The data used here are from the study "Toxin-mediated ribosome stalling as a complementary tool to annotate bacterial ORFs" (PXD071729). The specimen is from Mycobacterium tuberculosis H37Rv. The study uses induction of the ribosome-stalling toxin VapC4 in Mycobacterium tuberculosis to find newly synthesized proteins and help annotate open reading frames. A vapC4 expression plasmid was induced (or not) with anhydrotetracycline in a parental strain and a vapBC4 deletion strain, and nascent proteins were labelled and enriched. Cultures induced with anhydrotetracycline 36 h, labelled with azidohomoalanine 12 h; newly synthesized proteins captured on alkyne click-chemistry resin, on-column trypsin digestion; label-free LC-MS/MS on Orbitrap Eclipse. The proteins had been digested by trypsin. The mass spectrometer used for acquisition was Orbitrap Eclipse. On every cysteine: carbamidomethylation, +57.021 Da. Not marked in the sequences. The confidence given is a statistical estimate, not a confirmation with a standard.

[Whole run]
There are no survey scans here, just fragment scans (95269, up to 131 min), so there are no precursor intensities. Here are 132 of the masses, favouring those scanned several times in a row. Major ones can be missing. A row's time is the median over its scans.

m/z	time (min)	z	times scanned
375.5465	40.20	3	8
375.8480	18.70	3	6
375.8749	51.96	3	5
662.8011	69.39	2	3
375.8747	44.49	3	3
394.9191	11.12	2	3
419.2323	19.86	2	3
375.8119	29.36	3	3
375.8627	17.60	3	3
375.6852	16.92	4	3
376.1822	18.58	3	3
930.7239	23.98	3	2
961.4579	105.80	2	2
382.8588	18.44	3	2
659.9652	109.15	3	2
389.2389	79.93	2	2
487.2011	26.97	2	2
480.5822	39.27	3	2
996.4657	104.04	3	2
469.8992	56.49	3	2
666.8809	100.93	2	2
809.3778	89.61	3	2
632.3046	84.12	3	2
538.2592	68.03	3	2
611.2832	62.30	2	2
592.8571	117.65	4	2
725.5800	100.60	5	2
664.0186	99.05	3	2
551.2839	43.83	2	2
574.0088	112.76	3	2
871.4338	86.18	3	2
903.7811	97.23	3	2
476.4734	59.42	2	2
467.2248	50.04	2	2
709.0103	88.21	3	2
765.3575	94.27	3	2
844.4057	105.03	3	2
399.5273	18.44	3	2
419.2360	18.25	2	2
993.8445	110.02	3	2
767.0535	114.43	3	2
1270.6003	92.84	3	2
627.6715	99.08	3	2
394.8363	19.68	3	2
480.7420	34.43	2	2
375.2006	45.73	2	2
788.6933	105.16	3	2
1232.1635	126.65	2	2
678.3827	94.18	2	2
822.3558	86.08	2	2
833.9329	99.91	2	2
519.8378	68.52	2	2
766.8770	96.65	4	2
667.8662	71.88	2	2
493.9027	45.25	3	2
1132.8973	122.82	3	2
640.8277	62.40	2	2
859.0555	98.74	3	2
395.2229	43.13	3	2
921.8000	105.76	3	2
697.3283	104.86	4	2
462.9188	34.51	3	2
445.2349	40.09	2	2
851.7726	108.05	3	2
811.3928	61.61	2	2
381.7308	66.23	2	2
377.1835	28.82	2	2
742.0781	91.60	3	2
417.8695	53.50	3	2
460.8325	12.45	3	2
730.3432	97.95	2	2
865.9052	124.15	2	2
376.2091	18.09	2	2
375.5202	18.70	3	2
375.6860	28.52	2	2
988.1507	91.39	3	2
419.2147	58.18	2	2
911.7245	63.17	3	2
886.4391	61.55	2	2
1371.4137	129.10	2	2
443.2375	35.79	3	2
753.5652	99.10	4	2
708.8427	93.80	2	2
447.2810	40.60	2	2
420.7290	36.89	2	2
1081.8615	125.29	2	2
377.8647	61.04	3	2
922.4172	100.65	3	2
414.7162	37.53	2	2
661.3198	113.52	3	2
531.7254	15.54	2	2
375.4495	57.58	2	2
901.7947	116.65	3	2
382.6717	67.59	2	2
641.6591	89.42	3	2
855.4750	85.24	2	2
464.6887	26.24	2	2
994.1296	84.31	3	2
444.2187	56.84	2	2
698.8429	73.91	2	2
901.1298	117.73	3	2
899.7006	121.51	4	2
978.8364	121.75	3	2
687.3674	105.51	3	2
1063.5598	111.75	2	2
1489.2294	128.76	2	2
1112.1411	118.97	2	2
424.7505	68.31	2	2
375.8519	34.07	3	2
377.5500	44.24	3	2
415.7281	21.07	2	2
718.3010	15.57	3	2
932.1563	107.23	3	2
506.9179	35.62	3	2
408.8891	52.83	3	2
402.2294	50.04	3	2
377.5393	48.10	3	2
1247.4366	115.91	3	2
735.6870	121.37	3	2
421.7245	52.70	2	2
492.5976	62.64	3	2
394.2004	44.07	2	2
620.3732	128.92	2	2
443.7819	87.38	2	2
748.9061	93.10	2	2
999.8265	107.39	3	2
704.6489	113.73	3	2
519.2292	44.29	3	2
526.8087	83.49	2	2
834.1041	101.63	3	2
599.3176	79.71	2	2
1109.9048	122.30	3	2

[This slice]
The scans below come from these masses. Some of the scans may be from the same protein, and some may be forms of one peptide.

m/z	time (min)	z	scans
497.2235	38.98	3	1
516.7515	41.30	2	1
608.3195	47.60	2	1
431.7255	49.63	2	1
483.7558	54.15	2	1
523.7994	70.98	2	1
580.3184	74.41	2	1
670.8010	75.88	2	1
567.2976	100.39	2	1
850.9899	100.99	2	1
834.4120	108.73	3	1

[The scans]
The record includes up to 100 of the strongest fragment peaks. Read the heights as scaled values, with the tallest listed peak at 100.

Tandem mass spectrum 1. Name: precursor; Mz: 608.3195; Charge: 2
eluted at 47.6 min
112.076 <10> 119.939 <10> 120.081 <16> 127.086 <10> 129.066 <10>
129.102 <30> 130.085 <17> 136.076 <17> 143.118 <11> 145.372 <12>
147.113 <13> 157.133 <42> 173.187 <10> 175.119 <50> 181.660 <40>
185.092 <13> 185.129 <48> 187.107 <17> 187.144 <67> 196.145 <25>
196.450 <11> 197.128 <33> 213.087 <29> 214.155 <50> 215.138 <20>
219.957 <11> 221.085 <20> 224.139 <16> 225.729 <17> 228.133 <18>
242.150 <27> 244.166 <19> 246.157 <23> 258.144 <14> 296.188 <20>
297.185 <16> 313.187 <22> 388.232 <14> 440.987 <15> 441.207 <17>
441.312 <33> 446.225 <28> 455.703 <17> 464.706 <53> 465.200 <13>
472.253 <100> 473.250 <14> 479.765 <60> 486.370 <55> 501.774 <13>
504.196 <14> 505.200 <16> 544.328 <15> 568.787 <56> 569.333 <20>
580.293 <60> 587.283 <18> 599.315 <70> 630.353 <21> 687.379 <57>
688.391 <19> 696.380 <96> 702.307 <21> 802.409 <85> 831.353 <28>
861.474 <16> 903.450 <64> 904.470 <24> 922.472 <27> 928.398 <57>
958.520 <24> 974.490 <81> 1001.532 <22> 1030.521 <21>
Marked peaks:
mz,ion
175.119,y1 +R
246.157,y2 +A
388.232,y4 +AA
630.353,y6 +EL
687.379,y7 +G
802.409,y8 +N(+0.98)
903.450,y9 +T
974.490,y10 +A
242.150,b2 +QL
313.187,b3 +A
224.139,b2-H2O
214.155,a2
599.315,prec-H2O^2+
Candidate: QLATN(+0.98)GELAAAR
Certainty: firm

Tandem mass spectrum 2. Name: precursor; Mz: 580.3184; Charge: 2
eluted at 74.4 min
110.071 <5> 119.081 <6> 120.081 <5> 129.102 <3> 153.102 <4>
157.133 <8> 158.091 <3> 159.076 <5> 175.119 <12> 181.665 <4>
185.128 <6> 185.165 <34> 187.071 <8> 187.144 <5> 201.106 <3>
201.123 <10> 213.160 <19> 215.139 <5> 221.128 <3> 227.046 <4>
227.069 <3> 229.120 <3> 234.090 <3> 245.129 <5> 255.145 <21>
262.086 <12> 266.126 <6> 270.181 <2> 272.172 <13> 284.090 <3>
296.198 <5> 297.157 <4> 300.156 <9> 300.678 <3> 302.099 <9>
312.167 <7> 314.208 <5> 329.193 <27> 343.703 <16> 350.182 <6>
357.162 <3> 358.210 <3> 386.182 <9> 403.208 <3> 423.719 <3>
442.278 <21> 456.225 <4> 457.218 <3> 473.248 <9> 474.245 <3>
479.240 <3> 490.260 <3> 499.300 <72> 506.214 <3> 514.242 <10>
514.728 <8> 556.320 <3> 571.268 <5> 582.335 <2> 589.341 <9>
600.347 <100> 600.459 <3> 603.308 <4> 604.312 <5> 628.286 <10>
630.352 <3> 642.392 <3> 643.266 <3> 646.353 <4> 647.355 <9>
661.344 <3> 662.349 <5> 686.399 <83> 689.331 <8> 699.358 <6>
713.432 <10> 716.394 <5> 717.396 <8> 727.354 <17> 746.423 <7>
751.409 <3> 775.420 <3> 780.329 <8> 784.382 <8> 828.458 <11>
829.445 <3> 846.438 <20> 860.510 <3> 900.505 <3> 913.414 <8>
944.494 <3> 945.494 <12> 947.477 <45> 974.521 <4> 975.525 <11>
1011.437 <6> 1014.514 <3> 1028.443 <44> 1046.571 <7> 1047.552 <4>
Marked peaks:
mz,ion
175.119,y1 +R
329.193,y3 +PG
442.278,y4 +I
589.341,y5 +F
686.399,y6 +P
343.703,y6^2+
846.438,y7 +C
423.719,y7^2+
947.477,y8 +T
213.160,b2 +VI
314.208,b3 +T
158.091,y1-NH3
312.167,y3-NH3
296.198,b3-H2O
456.225,b4-H2O
185.165,a2
358.210,int PFI
120.081,imm. F
Candidate: VITCPFIPGR
Certainty: good
Probable second peptide in the scan: TFHQGGVGEDITGGLPR, 3+, precursor 580.96. Ions: y2 272.172, b3 386.182, y5 499.300, b4 514.242, y6 600.347, b6 628.286, y7 713.432, b7 727.354, y8 828.458, b9 913.414, b10 1028.443

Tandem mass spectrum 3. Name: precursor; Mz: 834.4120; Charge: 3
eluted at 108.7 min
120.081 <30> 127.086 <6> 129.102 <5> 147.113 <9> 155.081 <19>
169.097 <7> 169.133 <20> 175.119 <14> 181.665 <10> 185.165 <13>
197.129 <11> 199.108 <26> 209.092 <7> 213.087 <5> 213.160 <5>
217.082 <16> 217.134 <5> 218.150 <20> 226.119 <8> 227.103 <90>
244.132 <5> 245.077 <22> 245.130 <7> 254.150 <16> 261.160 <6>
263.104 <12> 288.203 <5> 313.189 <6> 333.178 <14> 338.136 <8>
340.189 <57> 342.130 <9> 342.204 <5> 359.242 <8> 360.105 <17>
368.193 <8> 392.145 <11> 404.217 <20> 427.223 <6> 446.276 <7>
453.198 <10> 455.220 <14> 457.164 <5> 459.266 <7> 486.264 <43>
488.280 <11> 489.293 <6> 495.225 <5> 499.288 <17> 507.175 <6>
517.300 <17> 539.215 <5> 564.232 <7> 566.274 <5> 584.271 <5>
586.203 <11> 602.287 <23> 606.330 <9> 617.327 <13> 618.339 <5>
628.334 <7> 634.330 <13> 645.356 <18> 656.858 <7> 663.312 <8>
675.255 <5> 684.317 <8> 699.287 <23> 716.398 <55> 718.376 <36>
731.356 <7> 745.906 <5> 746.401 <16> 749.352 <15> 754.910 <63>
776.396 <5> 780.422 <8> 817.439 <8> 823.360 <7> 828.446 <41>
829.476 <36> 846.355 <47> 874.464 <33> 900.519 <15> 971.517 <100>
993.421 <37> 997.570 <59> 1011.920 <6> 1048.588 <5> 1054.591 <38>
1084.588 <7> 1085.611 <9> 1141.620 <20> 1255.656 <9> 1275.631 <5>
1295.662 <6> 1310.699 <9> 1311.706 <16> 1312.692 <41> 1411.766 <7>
Marked peaks:
mz,ion
147.113,y1 +K
218.150,y2 +A
333.178,y3 +D
404.217,y4 +A
517.300,y5 +I
645.356,y6 +Q
716.398,y7 +A
829.476,y8 +L
900.519,y9 +A
997.570,y10 +P
499.288,y10^2+
1054.591,y11 +G
1141.620,y12 +S
1255.656,y13 +N
628.334,y13^2+
1312.692,y14 +G
656.858,y14^2+
1411.766,y15 +V
754.910,y16^2+ +P
828.446,y17^2+ +F
245.077,b2 +DE
360.105,b3 +D
457.164,b4 +P
586.203,b5 +E
699.287,b6 +L
846.355,b7 +F
993.421,b8 +F
129.102,y1-H2O
1295.662,y14-NH3
745.906,y16-H2O^2+
746.401,y16-NH3^2+
217.082,a2
127.086,int GP-CO
155.081,int GP
169.097,int PA
169.133,int PV-CO
197.129,int PV
199.108,int PE-CO
209.092,int PE-H2O
213.087,int DP
217.134,int FP-CO
226.119,int GPA
227.103,int PE
245.130,int FP
254.150,int PVG
261.160,int LF
313.189,int LAQ
340.189,int PEL
342.130,int EDP
368.193,int PVGN
120.081,imm. F
Candidate: DEDPELFFPVGNSGPALAQIADAK
Certainty: firm

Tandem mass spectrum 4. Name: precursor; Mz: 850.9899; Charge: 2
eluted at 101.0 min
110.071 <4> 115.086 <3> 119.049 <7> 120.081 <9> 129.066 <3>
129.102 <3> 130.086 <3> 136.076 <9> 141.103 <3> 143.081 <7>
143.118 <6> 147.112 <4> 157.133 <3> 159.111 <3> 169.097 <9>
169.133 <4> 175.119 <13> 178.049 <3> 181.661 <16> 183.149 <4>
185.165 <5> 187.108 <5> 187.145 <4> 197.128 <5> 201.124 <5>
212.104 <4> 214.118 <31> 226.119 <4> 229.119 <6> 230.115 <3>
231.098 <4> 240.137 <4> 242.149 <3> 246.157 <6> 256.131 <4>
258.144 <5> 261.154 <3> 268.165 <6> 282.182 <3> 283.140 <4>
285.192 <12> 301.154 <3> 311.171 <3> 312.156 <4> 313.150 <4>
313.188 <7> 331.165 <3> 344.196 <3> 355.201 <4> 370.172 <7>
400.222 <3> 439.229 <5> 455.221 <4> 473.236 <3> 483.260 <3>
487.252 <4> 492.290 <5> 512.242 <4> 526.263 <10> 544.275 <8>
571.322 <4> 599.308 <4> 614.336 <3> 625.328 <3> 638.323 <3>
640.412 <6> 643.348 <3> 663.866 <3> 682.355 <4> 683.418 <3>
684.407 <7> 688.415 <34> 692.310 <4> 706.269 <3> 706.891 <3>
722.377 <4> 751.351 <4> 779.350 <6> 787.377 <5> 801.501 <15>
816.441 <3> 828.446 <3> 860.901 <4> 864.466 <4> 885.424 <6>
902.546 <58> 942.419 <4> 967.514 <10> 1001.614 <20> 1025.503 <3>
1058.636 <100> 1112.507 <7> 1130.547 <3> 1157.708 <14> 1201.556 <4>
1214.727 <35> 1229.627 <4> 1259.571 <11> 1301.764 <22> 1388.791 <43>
Marked peaks:
mz,ion
175.119,y1 +R
246.157,y2 +A
492.290,y4 +FV
688.415,y6 +PV
801.501,y7 +L
902.546,y8 +T
1001.614,y9 +V
1058.636,y10 +G
1157.708,y11 +V
1214.727,y12 +G
1301.764,y13 +S
1388.791,y14 +S
143.081,b2 +AA
214.118,b3 +A
313.188,b4 +V
400.222,b5 +S
487.252,b6 +S
544.275,b7 +G
643.348,b8 +V
526.263,b7-H2O
625.328,b8-H2O
682.355,b9-H2O
115.086,a2
285.192,a4
159.111,int VS-CO
169.097,int VS-H2O
169.133,int PV-CO
187.108,int VS
197.128,int PV
201.124,int VT
240.137,int AVS-H2O
242.149,int AAV
258.144,int AVS
344.196,int PVF
120.081,imm. F
Candidate: AAAVSSGVGVTLPVFVAR
Certainty: firm

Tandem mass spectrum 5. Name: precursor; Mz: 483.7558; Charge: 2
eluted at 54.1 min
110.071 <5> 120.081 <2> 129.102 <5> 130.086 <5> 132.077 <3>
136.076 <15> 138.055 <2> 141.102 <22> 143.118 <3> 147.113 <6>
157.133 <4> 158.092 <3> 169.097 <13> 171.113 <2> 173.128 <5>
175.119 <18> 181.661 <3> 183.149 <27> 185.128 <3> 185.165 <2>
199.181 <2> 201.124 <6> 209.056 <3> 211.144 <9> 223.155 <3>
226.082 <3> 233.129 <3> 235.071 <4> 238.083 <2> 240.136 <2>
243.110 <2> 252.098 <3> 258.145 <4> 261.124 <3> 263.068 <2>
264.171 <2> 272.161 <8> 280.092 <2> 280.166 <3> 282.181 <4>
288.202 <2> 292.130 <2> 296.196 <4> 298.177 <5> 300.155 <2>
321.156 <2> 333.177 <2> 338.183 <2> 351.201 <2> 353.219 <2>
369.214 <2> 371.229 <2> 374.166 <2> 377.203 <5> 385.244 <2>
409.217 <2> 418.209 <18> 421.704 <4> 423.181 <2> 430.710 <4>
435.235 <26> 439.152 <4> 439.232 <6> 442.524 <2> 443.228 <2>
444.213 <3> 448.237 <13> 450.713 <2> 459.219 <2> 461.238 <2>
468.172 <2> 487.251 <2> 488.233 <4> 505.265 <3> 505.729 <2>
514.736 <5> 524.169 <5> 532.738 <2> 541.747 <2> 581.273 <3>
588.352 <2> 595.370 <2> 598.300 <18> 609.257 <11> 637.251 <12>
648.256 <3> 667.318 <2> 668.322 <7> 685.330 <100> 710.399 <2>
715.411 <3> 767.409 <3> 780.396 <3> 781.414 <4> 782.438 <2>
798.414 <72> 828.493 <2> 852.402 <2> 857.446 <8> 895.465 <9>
Marked peaks:
mz,ion
175.119,y1 +R
338.183,y2 +Y
435.235,y3 +P
598.300,y4 +Y
685.330,y5 +S
798.414,y6 +L
895.465,y7 +P
448.237,y7^2+
169.097,b2 +AP
282.181,b3 +L
369.214,b4 +S
158.092,y1-NH3
321.156,y2-NH3
418.209,y3-NH3
581.273,y4-NH3
667.318,y5-H2O
439.232,y7-H2O^2+
264.171,b3-H2O
351.201,b4-H2O
141.102,a2
173.128,int LS-CO
183.149,int PL-CO
201.124,int LS
211.144,int PL
233.129,int YP-CO
261.124,int YP
280.166,int PLS-H2O
298.177,int PLS
461.238,int PLSY
136.076,imm. Y
Candidate: APLSYPYR
Certainty: firm

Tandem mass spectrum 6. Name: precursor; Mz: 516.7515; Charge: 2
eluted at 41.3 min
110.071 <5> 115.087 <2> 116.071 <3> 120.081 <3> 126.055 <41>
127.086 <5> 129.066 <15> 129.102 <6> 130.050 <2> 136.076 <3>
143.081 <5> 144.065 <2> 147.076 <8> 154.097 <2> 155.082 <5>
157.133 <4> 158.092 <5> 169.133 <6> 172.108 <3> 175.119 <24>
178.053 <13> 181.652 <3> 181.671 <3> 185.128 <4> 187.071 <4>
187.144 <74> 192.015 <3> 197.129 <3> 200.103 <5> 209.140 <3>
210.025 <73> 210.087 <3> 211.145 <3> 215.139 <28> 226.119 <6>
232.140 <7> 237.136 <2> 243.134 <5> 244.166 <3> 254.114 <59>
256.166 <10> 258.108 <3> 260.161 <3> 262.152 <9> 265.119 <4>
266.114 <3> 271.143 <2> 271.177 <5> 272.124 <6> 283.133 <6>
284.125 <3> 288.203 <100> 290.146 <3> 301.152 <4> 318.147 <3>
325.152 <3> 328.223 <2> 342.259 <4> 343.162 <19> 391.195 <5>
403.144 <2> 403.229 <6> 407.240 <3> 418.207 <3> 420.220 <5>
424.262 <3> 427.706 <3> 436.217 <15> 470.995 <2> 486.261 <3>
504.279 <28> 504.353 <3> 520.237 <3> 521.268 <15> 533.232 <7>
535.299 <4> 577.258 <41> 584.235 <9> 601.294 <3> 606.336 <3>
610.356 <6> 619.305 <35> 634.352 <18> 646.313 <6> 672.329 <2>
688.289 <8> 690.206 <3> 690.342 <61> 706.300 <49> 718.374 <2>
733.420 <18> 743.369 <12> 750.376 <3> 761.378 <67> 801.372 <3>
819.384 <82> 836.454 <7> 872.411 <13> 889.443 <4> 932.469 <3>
Marked peaks:
mz,ion
175.119,y1 +R
288.203,y2 +I
403.229,y3 +D
504.279,y4 +T
619.305,y5 +D
690.342,y6 +A
761.378,y7 +A
889.443,y8 +Q
144.065,b1 +(+42.01)-T
272.124,b2 +Q
343.162,b3 +A
158.092,y1-NH3
271.177,y2-NH3
601.294,y5-H2O
301.152,y5-H2O^2+
672.329,y6-H2O
743.369,y7-H2O
872.411,y8-NH3
436.217,y8-H2O^2+
254.114,b2-H2O
325.152,b3-H2O
116.071,a1
258.108,int AAD
271.143,int QAA
403.144,int ADTD
Candidate: (+42.01)-TQAADTDIR
Certainty: firm
Probable second peptide in the scan: TLLEGEESR, 2+, precursor 517.26. Ions: b2 215.139, y2 262.152, b3 328.223, y3 391.195, y4 520.237, y5 577.258, y6 706.300, y7 819.384, y8 932.469

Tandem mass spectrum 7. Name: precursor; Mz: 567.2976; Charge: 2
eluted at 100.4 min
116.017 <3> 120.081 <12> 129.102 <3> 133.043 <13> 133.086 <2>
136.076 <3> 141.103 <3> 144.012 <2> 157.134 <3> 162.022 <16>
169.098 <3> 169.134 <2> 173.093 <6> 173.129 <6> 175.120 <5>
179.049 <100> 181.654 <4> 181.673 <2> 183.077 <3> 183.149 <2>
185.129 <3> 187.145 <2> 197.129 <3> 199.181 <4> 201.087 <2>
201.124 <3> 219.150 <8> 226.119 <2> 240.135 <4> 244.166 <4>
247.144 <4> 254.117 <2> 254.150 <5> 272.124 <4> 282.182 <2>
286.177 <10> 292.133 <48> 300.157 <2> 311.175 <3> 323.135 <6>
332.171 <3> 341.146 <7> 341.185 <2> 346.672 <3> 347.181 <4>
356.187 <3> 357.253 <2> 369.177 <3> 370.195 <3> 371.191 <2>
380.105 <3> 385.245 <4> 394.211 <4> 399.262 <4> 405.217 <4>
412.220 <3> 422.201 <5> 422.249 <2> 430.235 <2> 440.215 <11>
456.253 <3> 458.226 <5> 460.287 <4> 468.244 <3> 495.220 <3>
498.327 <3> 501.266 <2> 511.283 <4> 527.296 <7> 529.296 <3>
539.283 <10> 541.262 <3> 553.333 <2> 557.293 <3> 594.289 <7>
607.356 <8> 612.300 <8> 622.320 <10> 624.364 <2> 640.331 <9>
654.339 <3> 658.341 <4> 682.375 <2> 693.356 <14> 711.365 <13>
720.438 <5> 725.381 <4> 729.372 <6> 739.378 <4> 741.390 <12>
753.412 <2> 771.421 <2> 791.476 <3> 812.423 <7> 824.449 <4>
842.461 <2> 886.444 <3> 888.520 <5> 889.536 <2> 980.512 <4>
Marked peaks:
mz,ion
179.049,y1 +C
292.133,y2 +L
405.217,y3 +L
201.087,b2 +EA
272.124,b3 +A
458.226,b5 +SV
557.293,b6 +V
658.341,b7 +T
729.372,b8 +A
842.461,b9 +L
183.077,b2-H2O
254.117,b3-H2O
341.146,b4-H2O
440.215,b5-H2O
539.283,b6-H2O
640.331,b7-H2O
711.365,b8-H2O
824.449,b9-H2O
173.093,a2
529.296,a6
157.134,int AL-CO
173.129,int VT-CO
185.129,int AL
201.124,int VT
286.177,int SVV
385.245,int VTAL
399.262,int TALL
133.043,imm. C(cam)
Candidate: EAASVVTALLC
Certainty: firm
Probable second peptide in the scan: LRADGIDAPALFLTAR, 3+, precursor 567.32. Ions: y1 175.120, y4 460.287, y5 607.356, y6 720.438, b7 741.390, y7 791.476, b8 812.423, b10 980.512

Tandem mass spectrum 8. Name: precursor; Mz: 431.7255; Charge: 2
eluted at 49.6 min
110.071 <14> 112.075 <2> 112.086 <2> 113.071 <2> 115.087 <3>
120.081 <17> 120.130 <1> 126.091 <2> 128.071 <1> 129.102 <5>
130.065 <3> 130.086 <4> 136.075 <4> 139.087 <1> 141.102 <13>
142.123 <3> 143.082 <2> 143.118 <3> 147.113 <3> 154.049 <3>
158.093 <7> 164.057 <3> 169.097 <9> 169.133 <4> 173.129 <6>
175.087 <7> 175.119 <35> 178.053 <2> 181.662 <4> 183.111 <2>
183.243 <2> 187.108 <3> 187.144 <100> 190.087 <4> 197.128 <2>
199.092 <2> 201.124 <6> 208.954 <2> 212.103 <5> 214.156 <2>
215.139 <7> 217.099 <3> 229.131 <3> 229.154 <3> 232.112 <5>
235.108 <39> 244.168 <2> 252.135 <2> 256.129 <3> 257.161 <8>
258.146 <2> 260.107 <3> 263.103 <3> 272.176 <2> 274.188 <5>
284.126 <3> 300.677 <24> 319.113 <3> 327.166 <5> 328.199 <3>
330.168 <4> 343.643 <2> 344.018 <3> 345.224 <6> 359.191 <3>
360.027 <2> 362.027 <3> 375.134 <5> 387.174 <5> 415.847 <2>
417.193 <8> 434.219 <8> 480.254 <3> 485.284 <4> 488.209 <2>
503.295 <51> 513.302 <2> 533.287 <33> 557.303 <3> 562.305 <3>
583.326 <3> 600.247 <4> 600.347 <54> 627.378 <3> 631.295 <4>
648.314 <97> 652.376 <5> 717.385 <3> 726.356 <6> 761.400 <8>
Marked peaks:
mz,ion
175.119,y1 +R
274.188,y2 +V
434.219,y3 +C
533.287,y4 +V
648.314,y5 +D
761.400,y6 +L
215.139,b2 +TL
330.168,b3 +D
158.093,y1-NH3
257.161,y2-NH3
417.193,y3-NH3
197.128,b2-H2O
187.144,a2
232.112,int VC-CO
260.107,int VC
375.134,int DVC
112.086,imm. R-NH3
Candidate: TLDVCVR
Certainty: firm

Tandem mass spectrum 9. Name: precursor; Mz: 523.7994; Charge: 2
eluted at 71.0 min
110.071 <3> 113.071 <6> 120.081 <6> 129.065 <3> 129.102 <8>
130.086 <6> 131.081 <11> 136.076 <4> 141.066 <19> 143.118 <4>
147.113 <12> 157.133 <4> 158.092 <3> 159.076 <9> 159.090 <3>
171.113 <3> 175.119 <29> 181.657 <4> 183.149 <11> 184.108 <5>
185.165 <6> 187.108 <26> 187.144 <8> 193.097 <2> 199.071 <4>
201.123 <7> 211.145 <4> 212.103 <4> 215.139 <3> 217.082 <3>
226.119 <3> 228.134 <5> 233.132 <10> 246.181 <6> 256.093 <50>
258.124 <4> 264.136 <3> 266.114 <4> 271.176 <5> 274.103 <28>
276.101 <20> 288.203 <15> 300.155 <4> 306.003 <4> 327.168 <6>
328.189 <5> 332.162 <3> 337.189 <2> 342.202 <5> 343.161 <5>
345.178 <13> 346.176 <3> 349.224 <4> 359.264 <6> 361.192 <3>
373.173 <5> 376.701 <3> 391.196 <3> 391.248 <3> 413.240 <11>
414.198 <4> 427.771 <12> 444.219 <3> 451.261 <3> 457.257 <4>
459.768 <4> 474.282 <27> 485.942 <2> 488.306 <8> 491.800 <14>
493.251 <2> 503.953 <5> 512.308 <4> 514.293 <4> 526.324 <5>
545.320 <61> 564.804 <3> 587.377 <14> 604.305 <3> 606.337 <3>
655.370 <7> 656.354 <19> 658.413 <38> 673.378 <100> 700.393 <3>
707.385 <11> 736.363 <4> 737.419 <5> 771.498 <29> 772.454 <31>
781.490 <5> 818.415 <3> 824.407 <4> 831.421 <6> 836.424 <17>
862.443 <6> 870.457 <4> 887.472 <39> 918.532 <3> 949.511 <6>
Marked peaks:
mz,ion
147.113,y1 +K
246.181,y2 +V
359.264,y3 +L
488.306,y4 +E
587.377,y5 +V
658.413,y6 +A
771.498,y7 +I
918.532,y8 +M(+15.99)
459.768,y8^2+
129.065,b2 +GA
276.101,b3 +M(+15.99)
129.102,y1-H2O
130.086,y1-NH3
427.771,y8-CH4SO^2+
451.261,y8-NH3^2+
212.103,b3-CH4SO
737.419,b8-CH4SO
491.800,prec-CH4SO^2+
Candidate: GAM(+15.99)IAVELVK
Certainty: firm
Probable second peptide in the scan: GTDVQAWIR, 2+, precursor 523.27. Ions: b2 159.076, y1 175.119, b3 274.103, y2 288.203, b4 373.173, y3 474.282, y4 545.320, y5 673.378, y7 887.472

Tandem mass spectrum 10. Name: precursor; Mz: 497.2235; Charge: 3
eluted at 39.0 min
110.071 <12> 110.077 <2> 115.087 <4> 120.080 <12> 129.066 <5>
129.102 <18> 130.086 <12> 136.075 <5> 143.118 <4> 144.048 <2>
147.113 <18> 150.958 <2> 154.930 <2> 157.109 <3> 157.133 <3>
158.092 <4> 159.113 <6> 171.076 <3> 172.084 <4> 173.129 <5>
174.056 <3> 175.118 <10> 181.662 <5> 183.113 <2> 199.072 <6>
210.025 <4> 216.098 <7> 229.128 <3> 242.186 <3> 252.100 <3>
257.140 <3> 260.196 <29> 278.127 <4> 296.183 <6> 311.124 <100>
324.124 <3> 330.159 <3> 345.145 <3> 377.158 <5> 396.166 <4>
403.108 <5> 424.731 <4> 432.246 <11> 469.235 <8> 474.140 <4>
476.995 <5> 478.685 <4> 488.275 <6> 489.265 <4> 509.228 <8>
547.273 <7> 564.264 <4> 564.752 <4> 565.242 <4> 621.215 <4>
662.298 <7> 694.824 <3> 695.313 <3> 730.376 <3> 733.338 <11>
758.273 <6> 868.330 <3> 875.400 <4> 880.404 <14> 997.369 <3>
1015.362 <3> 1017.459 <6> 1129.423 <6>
Marked peaks:
mz,ion
147.113,y1 +K
260.196,y2 +I
432.246,y4 +GD
547.273,y5 +D
662.298,y6 +D
733.338,y7 +A
880.404,y8 +F
1017.459,y9 +H
216.098,b2 +TN
345.145,b3 +E
129.102,y1-H2O
130.086,y1-NH3
242.186,y2-H2O
564.264,y10-H2O^2+
564.752,y10-NH3^2+
199.072,b2-NH3
403.108,int DDGD
110.071,imm. H
120.080,imm. F
Candidate: TNEQHFADDGDIK
Certainty: firm

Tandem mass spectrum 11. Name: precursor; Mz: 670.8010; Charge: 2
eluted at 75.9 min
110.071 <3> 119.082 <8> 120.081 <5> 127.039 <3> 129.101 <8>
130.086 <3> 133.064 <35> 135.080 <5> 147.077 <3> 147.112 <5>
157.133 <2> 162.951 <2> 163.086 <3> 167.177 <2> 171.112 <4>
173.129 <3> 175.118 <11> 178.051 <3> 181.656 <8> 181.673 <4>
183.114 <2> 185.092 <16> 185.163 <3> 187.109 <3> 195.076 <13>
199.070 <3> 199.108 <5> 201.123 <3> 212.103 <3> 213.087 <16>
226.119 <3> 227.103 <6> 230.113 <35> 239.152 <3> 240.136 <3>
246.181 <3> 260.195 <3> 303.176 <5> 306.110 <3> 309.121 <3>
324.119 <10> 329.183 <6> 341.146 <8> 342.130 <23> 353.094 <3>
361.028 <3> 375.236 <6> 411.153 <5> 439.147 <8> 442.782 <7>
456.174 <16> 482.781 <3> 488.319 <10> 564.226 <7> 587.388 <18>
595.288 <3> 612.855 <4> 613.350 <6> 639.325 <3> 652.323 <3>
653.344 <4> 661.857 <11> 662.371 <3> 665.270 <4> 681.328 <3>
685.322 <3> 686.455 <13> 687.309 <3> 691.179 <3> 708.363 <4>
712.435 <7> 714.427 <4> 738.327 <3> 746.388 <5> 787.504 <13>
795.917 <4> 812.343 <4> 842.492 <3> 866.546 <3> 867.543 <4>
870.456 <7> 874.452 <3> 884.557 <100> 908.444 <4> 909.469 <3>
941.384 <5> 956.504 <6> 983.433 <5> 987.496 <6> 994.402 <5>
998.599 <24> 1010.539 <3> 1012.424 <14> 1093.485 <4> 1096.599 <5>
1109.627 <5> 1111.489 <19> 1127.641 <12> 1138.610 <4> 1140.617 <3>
Marked peaks:
mz,ion
564.226,y4
665.270,y5 +T
812.343,y6 +F
941.384,y7 +E
1012.424,y8 +A
1111.489,y9 +V
230.113,b2 +TQ
329.183,b3 +V
994.402,y8-H2O
1093.485,y9-H2O
212.103,b2-H2O
213.087,b2-NH3
110.071,imm. H
120.081,imm. F
Candidate: TQVAEFTHTCF
Certainty: firm

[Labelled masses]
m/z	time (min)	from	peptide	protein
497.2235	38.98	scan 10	TNEQHFADDGDIK	Possible PhiRv2 prophage protein (P71947)
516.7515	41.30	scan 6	(+42.01)-TQAADTDIR	nuoG
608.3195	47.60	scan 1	QLATN(+0.98)GELAAAR	gabT
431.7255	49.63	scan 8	TLDVCVR	Possible PhiRv2 prophage protein (P71947)
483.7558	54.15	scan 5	APLSYPYR	gabT
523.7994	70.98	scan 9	GAM(+15.99)IAVELVK	gabT
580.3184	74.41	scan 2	VITCPFIPGR	Rv0299
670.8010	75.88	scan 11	TQVAEFTHTCF	gabT
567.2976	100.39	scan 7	EAASVVTALLC	Rv0299
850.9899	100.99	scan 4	AAAVSSGVGVTLPVFVAR	gabT
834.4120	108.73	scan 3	DEDPELFFPVGNSGPALAQIADAK	whiB1

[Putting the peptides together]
- Scans 1, 4, 5, 9 and 11: 5 peptides of 4-aminobutyrate aminotransferase (gabT, P9WQ79). These scans cover residues 27-44, 83-93, 184-191, 198-209 and 378-387 of its 449 residues.
- Scans 2 and 7: 2 peptides of Toxin Rv0299 (Rv0299, O07226). These scans cover residues 35-44 and 90-100 of its 100 residues.
- Scans 8 and 10: 2 peptides of Possible PhiRv2 prophage protein (Rv2650c, P71947). These scans cover residues 2-14 and 105-111 of its 479 residues.